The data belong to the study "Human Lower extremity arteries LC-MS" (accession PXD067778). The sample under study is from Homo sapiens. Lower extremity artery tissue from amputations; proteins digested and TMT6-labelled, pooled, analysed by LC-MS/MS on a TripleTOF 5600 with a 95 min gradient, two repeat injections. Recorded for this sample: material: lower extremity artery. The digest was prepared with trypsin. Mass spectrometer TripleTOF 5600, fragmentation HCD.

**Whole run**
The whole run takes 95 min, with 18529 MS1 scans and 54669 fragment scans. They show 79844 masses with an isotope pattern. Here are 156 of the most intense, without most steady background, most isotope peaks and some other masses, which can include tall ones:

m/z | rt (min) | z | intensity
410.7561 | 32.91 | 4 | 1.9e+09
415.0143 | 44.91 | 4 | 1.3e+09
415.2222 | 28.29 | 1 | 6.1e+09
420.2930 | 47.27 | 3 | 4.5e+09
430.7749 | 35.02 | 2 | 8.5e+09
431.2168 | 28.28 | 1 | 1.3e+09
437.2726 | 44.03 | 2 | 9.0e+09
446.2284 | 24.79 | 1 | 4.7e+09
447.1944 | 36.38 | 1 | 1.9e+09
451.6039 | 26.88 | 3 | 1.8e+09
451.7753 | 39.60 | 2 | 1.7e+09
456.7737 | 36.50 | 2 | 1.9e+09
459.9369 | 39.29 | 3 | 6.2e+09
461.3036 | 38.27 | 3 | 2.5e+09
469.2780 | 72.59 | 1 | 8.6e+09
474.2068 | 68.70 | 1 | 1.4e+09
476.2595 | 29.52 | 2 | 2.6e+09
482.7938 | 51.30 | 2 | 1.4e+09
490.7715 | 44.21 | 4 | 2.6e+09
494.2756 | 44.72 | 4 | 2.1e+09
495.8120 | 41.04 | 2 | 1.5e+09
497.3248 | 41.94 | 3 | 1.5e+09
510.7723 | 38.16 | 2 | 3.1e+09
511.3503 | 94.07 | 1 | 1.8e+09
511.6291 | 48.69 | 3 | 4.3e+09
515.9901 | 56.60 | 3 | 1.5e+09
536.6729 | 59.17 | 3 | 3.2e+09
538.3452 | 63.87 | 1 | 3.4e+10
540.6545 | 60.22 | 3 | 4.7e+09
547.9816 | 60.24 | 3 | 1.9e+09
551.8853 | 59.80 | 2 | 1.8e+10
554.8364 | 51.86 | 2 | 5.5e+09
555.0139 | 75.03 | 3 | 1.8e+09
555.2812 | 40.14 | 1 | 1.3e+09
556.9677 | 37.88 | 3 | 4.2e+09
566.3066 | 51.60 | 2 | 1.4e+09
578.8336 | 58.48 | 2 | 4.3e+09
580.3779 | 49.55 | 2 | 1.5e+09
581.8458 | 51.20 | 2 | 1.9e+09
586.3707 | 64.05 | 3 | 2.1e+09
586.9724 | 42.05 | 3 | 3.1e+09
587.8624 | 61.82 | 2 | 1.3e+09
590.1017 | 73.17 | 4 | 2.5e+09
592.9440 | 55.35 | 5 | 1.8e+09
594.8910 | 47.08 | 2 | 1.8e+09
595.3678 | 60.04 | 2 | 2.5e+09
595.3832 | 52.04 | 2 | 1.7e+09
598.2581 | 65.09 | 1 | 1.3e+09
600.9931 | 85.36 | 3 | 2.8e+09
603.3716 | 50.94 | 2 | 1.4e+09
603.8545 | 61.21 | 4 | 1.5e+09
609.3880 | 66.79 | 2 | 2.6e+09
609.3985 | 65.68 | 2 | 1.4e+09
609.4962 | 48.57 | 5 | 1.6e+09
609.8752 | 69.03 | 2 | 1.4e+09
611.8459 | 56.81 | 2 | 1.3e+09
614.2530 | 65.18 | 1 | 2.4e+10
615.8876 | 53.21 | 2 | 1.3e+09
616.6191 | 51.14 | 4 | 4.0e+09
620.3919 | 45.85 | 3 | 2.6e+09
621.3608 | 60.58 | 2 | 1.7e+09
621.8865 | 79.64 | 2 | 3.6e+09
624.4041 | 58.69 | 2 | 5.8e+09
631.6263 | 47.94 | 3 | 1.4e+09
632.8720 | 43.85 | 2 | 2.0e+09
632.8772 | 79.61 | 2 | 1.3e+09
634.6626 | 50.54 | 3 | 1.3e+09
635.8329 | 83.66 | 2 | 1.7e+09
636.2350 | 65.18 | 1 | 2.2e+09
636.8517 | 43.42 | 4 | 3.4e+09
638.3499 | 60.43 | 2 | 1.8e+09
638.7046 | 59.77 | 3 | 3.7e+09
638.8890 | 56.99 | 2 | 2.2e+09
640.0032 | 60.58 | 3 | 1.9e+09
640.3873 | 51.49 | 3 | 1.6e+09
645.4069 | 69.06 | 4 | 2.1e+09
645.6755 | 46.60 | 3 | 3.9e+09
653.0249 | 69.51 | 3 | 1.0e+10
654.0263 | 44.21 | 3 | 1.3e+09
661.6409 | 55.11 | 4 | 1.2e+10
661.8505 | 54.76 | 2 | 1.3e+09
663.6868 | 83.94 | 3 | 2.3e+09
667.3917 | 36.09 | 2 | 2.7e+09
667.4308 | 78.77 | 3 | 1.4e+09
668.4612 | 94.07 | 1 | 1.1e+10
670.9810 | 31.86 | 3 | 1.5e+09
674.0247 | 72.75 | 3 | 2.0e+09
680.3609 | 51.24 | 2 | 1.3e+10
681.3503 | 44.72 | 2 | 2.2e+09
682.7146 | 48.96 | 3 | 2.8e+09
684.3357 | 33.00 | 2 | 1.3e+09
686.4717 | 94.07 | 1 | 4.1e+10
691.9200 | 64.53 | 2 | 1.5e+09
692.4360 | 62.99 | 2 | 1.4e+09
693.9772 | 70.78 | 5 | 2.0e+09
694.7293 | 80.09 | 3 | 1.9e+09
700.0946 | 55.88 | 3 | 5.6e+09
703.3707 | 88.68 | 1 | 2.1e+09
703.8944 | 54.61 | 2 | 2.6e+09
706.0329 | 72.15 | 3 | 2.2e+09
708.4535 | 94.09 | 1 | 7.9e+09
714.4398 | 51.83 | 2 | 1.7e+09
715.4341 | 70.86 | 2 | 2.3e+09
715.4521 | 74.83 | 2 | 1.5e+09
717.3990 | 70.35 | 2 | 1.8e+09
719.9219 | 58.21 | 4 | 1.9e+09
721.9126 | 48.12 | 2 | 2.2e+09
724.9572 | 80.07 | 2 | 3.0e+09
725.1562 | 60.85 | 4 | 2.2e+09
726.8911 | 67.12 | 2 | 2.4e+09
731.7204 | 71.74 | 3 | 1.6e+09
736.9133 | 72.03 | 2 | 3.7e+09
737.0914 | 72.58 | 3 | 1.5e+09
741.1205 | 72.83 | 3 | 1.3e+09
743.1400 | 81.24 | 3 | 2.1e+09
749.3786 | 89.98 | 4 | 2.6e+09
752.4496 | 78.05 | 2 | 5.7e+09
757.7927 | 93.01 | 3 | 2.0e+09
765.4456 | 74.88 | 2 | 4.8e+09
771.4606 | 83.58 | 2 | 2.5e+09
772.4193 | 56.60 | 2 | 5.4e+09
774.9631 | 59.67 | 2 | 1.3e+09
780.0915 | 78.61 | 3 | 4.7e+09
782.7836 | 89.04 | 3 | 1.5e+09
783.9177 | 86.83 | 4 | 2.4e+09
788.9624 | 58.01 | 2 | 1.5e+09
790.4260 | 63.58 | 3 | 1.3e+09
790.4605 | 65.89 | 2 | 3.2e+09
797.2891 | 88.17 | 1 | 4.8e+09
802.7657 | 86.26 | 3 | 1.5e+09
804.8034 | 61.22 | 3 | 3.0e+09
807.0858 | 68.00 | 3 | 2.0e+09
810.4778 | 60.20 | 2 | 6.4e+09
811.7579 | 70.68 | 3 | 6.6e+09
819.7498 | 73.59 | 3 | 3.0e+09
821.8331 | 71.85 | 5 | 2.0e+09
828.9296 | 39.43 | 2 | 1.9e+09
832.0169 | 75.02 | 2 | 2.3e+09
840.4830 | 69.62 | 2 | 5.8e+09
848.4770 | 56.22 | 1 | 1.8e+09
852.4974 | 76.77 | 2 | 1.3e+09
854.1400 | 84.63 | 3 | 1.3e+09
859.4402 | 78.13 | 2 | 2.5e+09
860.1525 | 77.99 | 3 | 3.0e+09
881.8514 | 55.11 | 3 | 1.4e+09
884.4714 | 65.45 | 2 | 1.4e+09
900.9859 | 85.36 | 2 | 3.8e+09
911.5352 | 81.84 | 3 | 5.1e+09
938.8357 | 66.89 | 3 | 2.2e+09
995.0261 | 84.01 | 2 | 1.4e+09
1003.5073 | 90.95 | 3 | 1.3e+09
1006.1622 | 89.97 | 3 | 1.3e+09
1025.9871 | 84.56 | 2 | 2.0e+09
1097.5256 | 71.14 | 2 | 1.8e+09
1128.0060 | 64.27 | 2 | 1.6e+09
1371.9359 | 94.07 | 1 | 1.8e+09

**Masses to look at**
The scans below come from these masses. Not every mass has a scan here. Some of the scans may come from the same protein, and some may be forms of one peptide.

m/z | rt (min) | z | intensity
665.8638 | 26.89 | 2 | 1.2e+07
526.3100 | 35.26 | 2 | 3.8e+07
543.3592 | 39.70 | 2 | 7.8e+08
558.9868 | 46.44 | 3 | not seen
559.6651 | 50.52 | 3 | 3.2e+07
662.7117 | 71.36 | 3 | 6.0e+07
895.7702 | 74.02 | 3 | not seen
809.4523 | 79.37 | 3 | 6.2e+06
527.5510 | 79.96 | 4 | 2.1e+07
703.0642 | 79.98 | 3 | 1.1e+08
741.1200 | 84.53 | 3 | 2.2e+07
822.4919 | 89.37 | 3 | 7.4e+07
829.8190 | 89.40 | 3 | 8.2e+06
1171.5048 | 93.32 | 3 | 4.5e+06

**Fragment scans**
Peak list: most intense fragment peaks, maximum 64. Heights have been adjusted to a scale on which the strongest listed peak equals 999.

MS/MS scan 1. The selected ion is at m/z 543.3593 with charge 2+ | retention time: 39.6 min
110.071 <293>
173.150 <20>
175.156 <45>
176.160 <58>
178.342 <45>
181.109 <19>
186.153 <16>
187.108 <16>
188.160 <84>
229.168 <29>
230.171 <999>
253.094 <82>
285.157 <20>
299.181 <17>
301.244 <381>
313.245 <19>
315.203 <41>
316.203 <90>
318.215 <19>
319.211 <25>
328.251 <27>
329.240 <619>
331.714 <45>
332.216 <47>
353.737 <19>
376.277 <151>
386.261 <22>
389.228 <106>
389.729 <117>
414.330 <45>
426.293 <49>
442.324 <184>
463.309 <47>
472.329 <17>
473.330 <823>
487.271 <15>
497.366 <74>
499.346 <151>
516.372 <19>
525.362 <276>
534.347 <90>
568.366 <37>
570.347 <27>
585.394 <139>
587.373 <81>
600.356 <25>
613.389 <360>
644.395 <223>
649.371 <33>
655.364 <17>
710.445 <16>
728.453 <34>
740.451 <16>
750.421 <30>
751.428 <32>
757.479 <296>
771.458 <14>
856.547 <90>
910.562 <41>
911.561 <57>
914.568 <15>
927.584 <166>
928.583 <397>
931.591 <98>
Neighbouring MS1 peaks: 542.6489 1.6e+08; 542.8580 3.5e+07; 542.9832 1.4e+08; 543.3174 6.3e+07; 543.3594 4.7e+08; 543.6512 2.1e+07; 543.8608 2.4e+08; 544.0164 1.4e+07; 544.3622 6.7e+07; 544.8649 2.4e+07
Peptide call: (+229.16)-VGLGGPK(+229.16), 65%; or (+229.16)-VGGLGPK(+229.16), 5%
Two adjacent residues could be the other way round.
Labelled peaks for the first candidate: y1 +K(+229.16) at 376.28; y2 +P at 473.33; y4 +GG at 587.37; y6 +GL at 757.48; b1 +(+229.16)-V at 329.24; b2 +G at 386.26; b3 +L at 499.35; b5 +GG at 613.39; b6 +P at 710.45; y4-NH3 at 570.35; y6-NH3 at 740.45; a1 at 301.24; a5 at 585.39; int GLGG at 285.16; cleaved tag at 230.17
Probably mixed in: (+229.16)-VPVHDVTDASK(+229.16), 3+, precursor 542.65. Ions: b2 at 426.29; y2 at 463.31; b3 at 525.36; y3 at 534.35; y4 at 649.37; y5 at 750.42

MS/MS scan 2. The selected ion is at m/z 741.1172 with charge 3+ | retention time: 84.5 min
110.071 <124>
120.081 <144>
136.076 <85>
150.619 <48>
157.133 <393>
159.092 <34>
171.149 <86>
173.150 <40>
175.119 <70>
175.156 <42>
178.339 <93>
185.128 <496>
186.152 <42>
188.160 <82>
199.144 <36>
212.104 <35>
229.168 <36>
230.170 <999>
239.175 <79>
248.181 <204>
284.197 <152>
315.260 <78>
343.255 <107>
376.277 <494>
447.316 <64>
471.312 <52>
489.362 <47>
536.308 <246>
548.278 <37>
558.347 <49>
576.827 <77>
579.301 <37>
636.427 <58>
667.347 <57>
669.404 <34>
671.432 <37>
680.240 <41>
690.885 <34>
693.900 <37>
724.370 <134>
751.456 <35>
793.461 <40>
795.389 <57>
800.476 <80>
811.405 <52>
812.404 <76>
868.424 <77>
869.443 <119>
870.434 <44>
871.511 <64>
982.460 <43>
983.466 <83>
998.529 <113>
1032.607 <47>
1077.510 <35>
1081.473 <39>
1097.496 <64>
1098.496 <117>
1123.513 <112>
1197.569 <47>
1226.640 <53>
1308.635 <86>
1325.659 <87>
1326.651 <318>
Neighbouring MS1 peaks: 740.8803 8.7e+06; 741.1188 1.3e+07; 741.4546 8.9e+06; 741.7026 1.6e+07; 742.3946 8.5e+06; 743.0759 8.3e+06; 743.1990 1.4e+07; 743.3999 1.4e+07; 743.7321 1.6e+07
Peptide call: (+229.16)-LQSLEAIEK(+229.16)DFLK(+229.16), 99%
From: Filamin A-interacting protein 1-like (FILIP1L, Q4L180)
Labelled peaks: y1 +K(+229.16) at 376.28; y2 +L at 489.36; y3 +F at 636.43; y4 +D at 751.46; b1 +(+229.16)-L at 343.26; b2 +Q at 471.31; b3 +S at 558.35; b4 +L at 671.43; b5 +E at 800.48; b6 +A at 871.51; b10^2 at 793.46; a1 at 315.26; imm F at 120.08; cleaved tag at 230.17

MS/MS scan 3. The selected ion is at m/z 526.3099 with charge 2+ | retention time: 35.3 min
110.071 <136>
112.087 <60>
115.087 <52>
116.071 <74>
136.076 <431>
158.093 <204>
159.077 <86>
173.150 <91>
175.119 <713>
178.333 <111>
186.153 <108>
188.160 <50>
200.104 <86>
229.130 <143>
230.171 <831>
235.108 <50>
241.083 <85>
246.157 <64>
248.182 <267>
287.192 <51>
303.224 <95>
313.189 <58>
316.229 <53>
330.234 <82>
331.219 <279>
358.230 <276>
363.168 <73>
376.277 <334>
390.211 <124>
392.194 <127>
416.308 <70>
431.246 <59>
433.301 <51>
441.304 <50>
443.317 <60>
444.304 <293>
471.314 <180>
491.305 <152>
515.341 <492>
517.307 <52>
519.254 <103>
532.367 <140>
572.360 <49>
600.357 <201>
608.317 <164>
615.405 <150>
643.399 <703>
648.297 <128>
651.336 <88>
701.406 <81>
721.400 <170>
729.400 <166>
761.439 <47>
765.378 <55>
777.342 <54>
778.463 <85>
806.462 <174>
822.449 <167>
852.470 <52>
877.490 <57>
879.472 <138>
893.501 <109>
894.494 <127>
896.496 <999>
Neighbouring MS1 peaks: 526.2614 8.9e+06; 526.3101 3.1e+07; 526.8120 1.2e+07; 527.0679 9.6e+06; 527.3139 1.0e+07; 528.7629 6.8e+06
Peptide call: (+229.16)-TIAQYAR, 99%
From: Glycogen phosphorylase, muscle form (PYGM, P11217)
Labelled peaks: y1 +R at 175.12; y2 +A at 246.16; y5 +AQY at 608.32; y6 +I at 721.40; b1 +(+229.16)-T at 331.22; b2 +I at 444.30; b3 +A at 515.34; b4 +Q at 643.40; b5 +Y at 806.46; y1-NH3 at 158.09; y2-NH3 at 229.13; y3-NH3 at 392.19; a1 at 303.22; a2 at 416.31; a4 at 615.41; a5 at 778.46; prec-H2O^2 at 517.31; int IAQ at 313.19; int AQY at 363.17; imm R-NH3 at 112.09; imm Y at 136.08; cleaved tag at 230.17

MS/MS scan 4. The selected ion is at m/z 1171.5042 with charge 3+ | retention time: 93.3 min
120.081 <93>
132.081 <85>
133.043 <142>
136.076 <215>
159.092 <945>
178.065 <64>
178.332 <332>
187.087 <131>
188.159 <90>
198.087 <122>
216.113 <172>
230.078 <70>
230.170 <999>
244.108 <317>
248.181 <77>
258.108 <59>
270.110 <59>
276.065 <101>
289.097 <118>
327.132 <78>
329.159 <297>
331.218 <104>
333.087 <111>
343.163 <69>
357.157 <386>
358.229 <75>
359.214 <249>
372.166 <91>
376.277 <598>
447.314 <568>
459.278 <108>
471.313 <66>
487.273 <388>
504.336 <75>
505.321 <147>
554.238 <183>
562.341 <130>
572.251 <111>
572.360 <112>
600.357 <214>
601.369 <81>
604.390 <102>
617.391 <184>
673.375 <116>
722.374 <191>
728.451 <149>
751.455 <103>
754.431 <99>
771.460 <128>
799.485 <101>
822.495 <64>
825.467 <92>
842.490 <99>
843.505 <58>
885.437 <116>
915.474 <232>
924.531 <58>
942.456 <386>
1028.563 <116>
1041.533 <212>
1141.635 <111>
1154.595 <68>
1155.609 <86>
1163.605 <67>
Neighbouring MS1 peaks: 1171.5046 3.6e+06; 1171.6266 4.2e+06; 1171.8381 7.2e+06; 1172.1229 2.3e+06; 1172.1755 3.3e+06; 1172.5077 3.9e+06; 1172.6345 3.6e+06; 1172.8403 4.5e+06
Peptide call: (+42.01)-AGWQSYVDNLMC(+57.02)DGC(+57.02)C(+57.02)QEAAIVGYC(+57.02)DAK(+229.16), 90%
From: Profilin-2 (PFN2, P35080)
Labelled peaks: y1 +K(+229.16) at 376.28; y2 +A at 447.31; y3 +D at 562.34; y4 +C(+57.02) at 722.37; y5 +Y at 885.44; y6 +G at 942.46; y7 +V at 1041.53; b3 +(+42.01)-AGW at 357.16; b5 +QS at 572.25; b5-H2O at 554.24; a3 at 329.16; int C(+57.02)DG at 333.09; int DNL at 343.16; int GWQ at 372.17; imm C(cam) at 133.04; imm Y at 136.08; imm W at 159.09; cleaved tag at 230.17

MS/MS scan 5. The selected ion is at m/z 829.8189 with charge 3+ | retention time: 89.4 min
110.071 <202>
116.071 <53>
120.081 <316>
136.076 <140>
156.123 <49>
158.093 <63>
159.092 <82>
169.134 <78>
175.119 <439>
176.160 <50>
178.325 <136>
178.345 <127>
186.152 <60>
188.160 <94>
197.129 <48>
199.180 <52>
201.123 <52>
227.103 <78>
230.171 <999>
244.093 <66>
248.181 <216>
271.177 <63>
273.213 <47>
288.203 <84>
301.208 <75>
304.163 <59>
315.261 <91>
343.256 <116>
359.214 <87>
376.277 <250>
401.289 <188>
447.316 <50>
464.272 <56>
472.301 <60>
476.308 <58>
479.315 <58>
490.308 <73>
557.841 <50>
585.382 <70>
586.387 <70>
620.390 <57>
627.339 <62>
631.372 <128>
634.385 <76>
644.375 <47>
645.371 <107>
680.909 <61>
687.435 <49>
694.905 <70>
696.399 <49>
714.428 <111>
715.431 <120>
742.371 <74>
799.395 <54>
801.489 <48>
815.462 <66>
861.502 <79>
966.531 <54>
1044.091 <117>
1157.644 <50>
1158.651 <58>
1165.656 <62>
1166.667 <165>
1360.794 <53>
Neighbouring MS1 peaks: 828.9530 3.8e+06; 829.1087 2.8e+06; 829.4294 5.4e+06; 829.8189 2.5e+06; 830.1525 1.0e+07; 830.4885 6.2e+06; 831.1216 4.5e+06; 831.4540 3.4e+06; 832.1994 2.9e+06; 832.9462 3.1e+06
Peptide call: (+229.16)-LK(+229.16)QEYFVVAATLQDIIR plus a sodium ion in place of a proton (+21.982 Da), site not determined, 90%
From: Glycogen phosphorylase, muscle form (PYGM, P11217) (or a close relative)
Labelled peaks: y1 +R at 175.12; y2 +I at 288.20; y3 +I at 401.29; y5 +QD at 644.38; b1 +(+229.16)-L at 343.26; b4^2 +K(+229.16)QE(+21.98) at 490.31; b6^2 +YF at 645.37; b7^2 +V at 694.91; b14^2 at 1044.09; y1-NH3 at 158.09; y2-NH3 at 271.18; y5-NH3 at 627.34; a1 at 315.26; imm F at 120.08; imm Y at 136.08; cleaved tag at 230.17

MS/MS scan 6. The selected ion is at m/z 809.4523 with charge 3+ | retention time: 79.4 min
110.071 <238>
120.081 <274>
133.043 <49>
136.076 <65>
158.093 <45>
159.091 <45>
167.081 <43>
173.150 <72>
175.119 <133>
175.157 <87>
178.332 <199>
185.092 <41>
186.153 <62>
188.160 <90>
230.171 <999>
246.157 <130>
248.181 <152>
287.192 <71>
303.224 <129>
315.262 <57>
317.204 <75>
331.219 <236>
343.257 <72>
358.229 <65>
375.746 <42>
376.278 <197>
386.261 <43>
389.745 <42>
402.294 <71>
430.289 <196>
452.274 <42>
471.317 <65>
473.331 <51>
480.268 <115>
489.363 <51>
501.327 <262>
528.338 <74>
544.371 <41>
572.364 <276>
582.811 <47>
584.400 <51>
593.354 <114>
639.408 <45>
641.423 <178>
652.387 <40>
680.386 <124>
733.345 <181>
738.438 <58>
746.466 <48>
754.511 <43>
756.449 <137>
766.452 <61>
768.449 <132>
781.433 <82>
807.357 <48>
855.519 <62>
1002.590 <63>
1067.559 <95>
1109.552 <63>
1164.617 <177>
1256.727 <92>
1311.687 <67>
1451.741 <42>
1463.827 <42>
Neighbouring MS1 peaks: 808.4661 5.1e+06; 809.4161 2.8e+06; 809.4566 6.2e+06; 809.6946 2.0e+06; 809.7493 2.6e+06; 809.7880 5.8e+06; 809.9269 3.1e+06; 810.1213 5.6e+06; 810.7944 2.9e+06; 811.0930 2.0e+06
Peptide call: not identified

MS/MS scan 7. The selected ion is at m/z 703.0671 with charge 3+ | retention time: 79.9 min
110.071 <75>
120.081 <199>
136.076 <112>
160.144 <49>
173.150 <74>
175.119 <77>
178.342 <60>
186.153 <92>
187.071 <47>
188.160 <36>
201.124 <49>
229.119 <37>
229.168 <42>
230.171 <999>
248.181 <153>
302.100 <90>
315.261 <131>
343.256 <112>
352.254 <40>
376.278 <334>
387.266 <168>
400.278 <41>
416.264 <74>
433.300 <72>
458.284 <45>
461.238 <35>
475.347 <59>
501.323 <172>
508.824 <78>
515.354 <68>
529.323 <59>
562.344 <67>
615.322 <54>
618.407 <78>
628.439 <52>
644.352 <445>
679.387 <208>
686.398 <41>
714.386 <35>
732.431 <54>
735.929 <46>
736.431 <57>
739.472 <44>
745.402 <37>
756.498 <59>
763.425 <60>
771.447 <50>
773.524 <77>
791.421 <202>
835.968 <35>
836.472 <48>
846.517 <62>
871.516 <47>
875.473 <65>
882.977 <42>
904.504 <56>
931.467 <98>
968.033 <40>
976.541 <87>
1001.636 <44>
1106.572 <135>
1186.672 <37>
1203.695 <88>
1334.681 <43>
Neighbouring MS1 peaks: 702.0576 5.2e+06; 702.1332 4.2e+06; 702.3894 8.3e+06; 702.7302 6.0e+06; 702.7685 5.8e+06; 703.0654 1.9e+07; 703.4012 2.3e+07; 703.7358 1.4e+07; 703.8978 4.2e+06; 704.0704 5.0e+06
Peptide call: (+229.16)-IGEDFISDLDQLRK(+229.16), 99%
From: Glycogen phosphorylase, muscle form (PYGM, P11217)
Labelled peaks: y1 +K(+229.16) at 376.28; y4 +QLR at 773.52; y4^2 at 387.27; y6 +LD at 1001.64; y6^2 at 501.32; y8 +SD at 1203.70; y10^2 +FI at 732.43; y13^2 +GED at 882.98; b1 +(+229.16)-I at 343.26; b2 +G at 400.28; b3 +E at 529.32; b4 +D at 644.35; b5 +F at 791.42; b6 +I at 904.50; b8 +SD at 1106.57; b10 +LD at 1334.68; y2-NH3 at 515.35; y3-NH3 at 628.44; y4-NH3 at 756.50; y5-NH3 at 871.52; y8-NH3 at 1186.67; a1 at 315.26; a5 at 763.43; int GE at 187.07; int IS at 201.12; int DL at 229.12; int GED at 302.10; imm F at 120.08; cleaved tag at 230.17

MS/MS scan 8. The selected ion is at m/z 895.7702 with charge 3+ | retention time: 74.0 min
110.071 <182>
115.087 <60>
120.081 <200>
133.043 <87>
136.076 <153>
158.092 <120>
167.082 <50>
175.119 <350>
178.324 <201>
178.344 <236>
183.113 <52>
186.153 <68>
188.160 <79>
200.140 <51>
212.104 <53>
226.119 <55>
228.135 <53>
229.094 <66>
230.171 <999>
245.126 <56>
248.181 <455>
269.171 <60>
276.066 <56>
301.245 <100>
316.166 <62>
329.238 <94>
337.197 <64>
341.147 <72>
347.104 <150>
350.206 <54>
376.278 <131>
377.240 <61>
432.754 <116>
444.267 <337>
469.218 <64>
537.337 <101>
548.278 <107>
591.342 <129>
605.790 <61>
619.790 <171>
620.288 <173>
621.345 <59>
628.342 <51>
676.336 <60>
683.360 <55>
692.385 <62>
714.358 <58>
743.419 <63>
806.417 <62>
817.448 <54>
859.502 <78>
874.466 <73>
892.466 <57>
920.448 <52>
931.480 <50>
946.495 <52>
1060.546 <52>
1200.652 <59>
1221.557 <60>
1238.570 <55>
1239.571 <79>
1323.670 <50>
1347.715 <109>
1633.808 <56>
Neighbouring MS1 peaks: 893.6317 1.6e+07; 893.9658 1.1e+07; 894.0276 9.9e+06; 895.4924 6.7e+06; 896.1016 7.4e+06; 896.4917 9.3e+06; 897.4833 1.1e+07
Peptide call: (+229.16)-FREC(+57.02)NMGNLIC(+57.02)DAMINNNLR with an M+1 precursor, 75%
From: 5'-nucleotidase (NT5E, P21589), if the peptide is right
Labelled peaks: y1 +R at 175.12; y6 at 743.42; y7 +M at 874.47; y9 +DA at 1060.55; b1 +(+229.16)-F at 377.24; b8 at 1238.57; b8^2 at 619.79; b9^2 +L at 676.34; y1-NH3 at 158.09; b8-NH3 at 1221.56; imm F at 120.08; imm C(cam) at 133.04; cleaved tag at 230.17; b8^2+i at 620.29; b8+i at 1239.57

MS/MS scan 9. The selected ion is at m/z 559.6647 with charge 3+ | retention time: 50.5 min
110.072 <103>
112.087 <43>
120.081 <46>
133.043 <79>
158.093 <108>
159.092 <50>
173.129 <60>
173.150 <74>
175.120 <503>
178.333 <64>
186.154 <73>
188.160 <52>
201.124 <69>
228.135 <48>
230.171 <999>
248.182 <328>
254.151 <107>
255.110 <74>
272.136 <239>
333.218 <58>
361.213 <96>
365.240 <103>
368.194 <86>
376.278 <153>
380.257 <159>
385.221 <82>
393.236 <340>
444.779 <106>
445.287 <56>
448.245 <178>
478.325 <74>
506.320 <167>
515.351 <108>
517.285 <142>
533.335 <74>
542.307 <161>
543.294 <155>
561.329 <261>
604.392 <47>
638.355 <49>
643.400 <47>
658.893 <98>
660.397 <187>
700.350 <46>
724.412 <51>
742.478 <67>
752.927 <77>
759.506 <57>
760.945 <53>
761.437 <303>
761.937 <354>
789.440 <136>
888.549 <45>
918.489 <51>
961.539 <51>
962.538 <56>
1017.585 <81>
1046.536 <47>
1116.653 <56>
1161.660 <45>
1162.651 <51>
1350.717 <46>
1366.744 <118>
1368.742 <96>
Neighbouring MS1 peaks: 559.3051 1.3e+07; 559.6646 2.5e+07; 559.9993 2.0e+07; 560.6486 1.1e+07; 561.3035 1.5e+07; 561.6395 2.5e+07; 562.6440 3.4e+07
Peptide call: (+229.16)-MSLVEEGAVK(+229.16)R, 99%
From: Glycogen phosphorylase, muscle form (PYGM, P11217)
Labelled peaks: y1 +R at 175.12; y5 at 759.51; y5^2 at 380.26; y6 +E at 888.55; y6^2 at 444.78; y7 +E at 1017.59; y8 +V at 1116.65; y10^2 +SL at 658.89; b1 +(+229.16)-M at 361.21; b2 +S at 448.25; b3 +L at 561.33; b4 +V at 660.40; b5 +E at 789.44; b6 +E at 918.49; b8 +GA at 1046.54; y1-NH3 at 158.09; y2-NH3 at 515.35; y5-NH3 at 742.48; a1 at 333.22; a3 at 533.34; int GAV at 228.14; imm R-NH3 at 112.09; cleaved tag at 230.17

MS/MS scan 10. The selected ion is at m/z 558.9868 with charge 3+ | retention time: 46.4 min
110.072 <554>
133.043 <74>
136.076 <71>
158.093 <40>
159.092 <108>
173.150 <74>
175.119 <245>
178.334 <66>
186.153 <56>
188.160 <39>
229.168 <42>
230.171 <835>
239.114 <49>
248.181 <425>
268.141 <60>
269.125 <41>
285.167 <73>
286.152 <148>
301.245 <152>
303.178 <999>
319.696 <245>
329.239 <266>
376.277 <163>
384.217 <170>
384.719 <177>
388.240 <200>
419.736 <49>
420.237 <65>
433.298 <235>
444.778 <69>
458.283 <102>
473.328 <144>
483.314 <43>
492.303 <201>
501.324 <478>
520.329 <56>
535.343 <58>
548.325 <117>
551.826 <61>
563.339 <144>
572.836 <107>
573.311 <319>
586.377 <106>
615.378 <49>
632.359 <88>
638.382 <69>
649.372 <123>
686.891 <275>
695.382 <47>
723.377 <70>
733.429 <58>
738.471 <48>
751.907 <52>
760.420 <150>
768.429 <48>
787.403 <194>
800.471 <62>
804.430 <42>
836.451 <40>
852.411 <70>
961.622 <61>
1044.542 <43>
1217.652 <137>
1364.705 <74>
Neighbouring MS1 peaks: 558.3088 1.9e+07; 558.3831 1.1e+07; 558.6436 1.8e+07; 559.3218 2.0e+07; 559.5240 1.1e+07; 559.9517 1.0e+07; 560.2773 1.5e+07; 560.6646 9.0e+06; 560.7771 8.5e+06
Peptide call: (+229.16)-VEDVDK(+229.16)LDQR, 99%
From: Glycogen phosphorylase, muscle form (PYGM, P11217)
Labelled peaks: y1 +R at 175.12; y2 +Q at 303.18; y5^2 +K(+229.16)LD at 444.78; y7^2 +VD at 551.83; b1 +(+229.16)-V at 329.24; b2 +E at 458.28; b3 +D at 573.31; b5 +VD at 787.40; b6^2 +K(+229.16) at 572.84; b8^2 +LD at 686.89; y1-NH3 at 158.09; y2-H2O at 285.17; y2-NH3 at 286.15; a1 at 301.25; int DK(+229.16)L at 586.38; cleaved tag at 230.17

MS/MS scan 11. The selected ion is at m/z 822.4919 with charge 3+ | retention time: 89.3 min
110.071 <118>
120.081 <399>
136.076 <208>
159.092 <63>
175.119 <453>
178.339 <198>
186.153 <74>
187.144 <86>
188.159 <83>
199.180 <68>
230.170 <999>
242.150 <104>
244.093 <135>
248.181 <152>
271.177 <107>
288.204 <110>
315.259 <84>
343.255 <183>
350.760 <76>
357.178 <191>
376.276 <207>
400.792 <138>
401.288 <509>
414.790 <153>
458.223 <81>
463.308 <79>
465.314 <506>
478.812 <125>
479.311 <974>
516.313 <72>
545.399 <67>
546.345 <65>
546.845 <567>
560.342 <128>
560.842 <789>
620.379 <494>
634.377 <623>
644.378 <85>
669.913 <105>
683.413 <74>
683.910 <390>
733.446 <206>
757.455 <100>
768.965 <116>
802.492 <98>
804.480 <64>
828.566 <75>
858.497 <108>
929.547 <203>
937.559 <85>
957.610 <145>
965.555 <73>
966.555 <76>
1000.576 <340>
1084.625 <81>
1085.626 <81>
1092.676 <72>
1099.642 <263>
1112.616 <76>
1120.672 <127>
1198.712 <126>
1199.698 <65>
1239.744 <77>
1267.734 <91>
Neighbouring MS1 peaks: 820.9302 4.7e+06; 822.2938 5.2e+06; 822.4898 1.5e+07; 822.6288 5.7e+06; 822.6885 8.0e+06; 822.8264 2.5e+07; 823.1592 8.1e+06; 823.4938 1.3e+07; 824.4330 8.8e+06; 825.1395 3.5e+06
Relative to scan 5, the neutral mass is about 21.98 Da lighter. Shared peaks include that scan's b1, y1, y2, y3 and y5. Moved by the same mass, divided by the ion's charge: that scan's b4^2 to 479.31, b6^2 to 634.38, b7^2 to 683.91.
Peptide call: (+229.16)-LK(+229.16)QEYFVVAATLQDIIR, 99%
From: Glycogen phosphorylase, muscle form (PYGM, P11217) (or a close relative)
Labelled peaks: y1 +R at 175.12; y2 +I at 288.20; y3 +I at 401.29; y4 +D at 516.31; y5 +Q at 644.38; y6 +L at 757.46; y7 +T at 858.50; y8 +A at 929.55; y9 +A at 1000.58; y10 +V at 1099.64; y11 +V at 1198.71; b1 +(+229.16)-L at 343.26; b2^2 +K(+229.16) at 350.76; b3 +Q at 828.57; b3^2 at 414.79; b4 +E at 957.61; b4^2 at 479.31; b5 +Y at 1120.67; b5^2 at 560.84; b6 +F at 1267.73; b6^2 at 634.38; b7^2 +V at 683.91; b8^2 +V at 733.45; b9^2 +A at 768.97; b10^2 +A at 804.48; y2-NH3 at 271.18; a1 at 315.26; a5 at 1092.68; a6 at 1239.74; int LQ at 242.15; int QD at 244.09; int LQD at 357.18; int TLQD at 458.22; imm F at 120.08; imm Y at 136.08; cleaved tag at 230.17

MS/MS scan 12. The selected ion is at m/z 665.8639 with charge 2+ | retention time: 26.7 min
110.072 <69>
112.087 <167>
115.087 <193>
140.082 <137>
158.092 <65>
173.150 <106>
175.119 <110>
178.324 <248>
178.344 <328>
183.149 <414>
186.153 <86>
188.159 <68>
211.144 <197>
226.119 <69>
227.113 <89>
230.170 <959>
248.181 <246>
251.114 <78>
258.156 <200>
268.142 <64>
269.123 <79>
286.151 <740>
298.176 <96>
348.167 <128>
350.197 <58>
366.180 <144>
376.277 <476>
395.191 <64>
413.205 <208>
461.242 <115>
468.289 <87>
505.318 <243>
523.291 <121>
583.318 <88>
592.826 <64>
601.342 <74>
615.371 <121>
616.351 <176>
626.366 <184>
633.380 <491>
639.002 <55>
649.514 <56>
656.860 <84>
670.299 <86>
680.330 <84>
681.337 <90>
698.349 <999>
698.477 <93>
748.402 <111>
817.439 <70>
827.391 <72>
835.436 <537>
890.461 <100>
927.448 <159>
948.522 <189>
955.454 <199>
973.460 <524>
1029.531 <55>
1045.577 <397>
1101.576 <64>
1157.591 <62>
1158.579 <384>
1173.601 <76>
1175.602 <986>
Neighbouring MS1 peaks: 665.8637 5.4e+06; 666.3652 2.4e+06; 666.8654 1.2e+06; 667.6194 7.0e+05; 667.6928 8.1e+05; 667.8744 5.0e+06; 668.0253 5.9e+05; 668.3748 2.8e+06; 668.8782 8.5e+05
Peptide call: (+42.01)-SRPLSDQEK(+229.16), 99%
From: Glycogen phosphorylase, muscle form (PYGM, P11217)
Labelled peaks: y1 +K(+229.16) at 376.28; y2 +E at 505.32; y3 +Q at 633.38; y4 +D at 748.40; y5 +S at 835.44; y6 +L at 948.52; y7 +P at 1045.58; y7^2 at 523.29; y8^2 +R at 601.34; b2 +(+42.01)-SR at 286.15; b5 +PLS at 583.32; b6 +D at 698.35; b8 +QE at 955.45; y3-H2O at 615.37; y3-NH3 at 616.35; y8-NH3^2 at 592.83; b2-H2O at 268.14; b2-NH3 at 269.12; b3-NH3 at 366.18; a2 at 258.16; prec-H2O^2 at 656.86; int PL-CO at 183.15; int PL at 211.14; int PLS at 298.18; int PLSD at 413.21; imm R-NH3 at 112.09; cleaved tag at 230.17

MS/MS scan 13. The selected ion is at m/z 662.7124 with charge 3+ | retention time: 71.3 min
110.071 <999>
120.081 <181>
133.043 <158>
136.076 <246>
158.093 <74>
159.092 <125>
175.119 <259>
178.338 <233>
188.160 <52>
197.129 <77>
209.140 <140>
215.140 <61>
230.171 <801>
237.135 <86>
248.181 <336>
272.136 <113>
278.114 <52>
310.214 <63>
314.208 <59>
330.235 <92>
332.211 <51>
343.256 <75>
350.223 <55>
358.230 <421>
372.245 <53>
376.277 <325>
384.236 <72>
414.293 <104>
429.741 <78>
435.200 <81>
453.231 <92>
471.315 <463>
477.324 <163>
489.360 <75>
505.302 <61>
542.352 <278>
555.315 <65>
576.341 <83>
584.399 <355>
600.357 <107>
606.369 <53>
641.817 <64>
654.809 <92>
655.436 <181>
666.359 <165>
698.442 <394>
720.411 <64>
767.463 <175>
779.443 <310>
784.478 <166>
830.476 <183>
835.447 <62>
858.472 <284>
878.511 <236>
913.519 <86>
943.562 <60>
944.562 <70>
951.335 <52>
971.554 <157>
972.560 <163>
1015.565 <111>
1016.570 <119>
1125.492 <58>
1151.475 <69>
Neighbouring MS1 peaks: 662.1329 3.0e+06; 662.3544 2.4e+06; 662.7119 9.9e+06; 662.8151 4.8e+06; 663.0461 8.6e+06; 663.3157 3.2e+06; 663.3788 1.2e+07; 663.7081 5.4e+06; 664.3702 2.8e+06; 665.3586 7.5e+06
Peptide call: (+229.16)-QLLNC(+57.02)LHVITLYNR, 99%
From: Glycogen phosphorylase, muscle form (PYGM, P11217)
Labelled peaks: y1 +R at 175.12; y5 at 666.36; y6 +I at 779.44; y7 +V at 878.51; y8 +H at 1015.57; b1 +(+229.16)-Q at 358.23; b2 +L at 471.32; b3 +L at 584.40; b4 +N at 698.44; b5 +C(+57.02) at 858.47; b6 +L at 971.55; y1-NH3 at 158.09; y2-NH3 at 272.14; y3-NH3 at 435.20; a1 at 330.24; a5 at 830.48; a6 at 943.56; int IT-H2O at 197.13; int HV-CO at 209.14; int IT at 215.14; int HV at 237.14; int YN at 278.11; int VIT at 314.21; imm H at 110.07; imm C(cam) at 133.04; imm Y at 136.08; cleaved tag at 230.17; a6+i at 944.56; b6+i at 972.56; y8+i at 1016.57
Probably mixed in: (+229.16)-IAQLEEQLDNETK(+229.16), 3+, precursor 663.70. Ions: y1 at 376.28; b2 at 414.29; y2 at 477.32; b3 at 542.35; y3 at 606.37; b4 at 655.44; y4 at 720.41; b5 at 784.48; b6 at 913.52

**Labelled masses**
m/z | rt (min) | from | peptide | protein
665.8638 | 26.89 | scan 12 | (+42.01)-SRPLSDQEK(+229.16) | PYGM
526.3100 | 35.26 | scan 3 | (+229.16)-TIAQYAR | PYGM
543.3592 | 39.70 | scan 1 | (+229.16)-VGLGGPK(+229.16) (uncertain) | -
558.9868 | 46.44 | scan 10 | (+229.16)-VEDVDK(+229.16)LDQR | PYGM
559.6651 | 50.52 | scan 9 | (+229.16)-MSLVEEGAVK(+229.16)R | PYGM
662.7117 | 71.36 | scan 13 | (+229.16)-QLLNC(+57.02)LHVITLYNR | PYGM
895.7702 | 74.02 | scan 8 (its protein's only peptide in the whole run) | (+229.16)-FREC(+57.02)NMGNLIC(+57.02)DAMINNNLR with an M+1 precursor (uncertain) | NT5E, if the peptide is right (rests on one peptide)
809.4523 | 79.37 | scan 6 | unassigned | -
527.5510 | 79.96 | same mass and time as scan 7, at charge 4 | (+229.16)-IGEDFISDLDQLRK(+229.16) | PYGM
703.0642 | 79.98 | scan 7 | (+229.16)-IGEDFISDLDQLRK(+229.16) | PYGM
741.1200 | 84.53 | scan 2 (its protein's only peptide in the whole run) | (+229.16)-LQSLEAIEK(+229.16)DFLK(+229.16) | FILIP1L (rests on one peptide)
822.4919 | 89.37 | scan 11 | (+229.16)-LK(+229.16)QEYFVVAATLQDIIR | PYGM (or a close relative)
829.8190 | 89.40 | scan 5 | (+229.16)-LK(+229.16)QEYFVVAATLQDIIR, carrying a sodium ion in place of a proton (+21.982 Da) at an undetermined site | PYGM (or a close relative)
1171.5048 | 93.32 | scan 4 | (+42.01)-AGWQSYVDNLMC(+57.02)DGC(+57.02)C(+57.02)QEAAIVGYC(+57.02)DAK(+229.16) | PFN2

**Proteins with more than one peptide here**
- Scans 3, 5, 7, 9, 10, 11, 12 and 13: 7 peptides of Glycogen phosphorylase, muscle form (PYGM, P11217). These scans cover residues 2-10, 294-310, 429-439, 508-521, 577-590, 716-725 and 817-823 of its 842 residues. 1 of the peptides could also come from a close relative.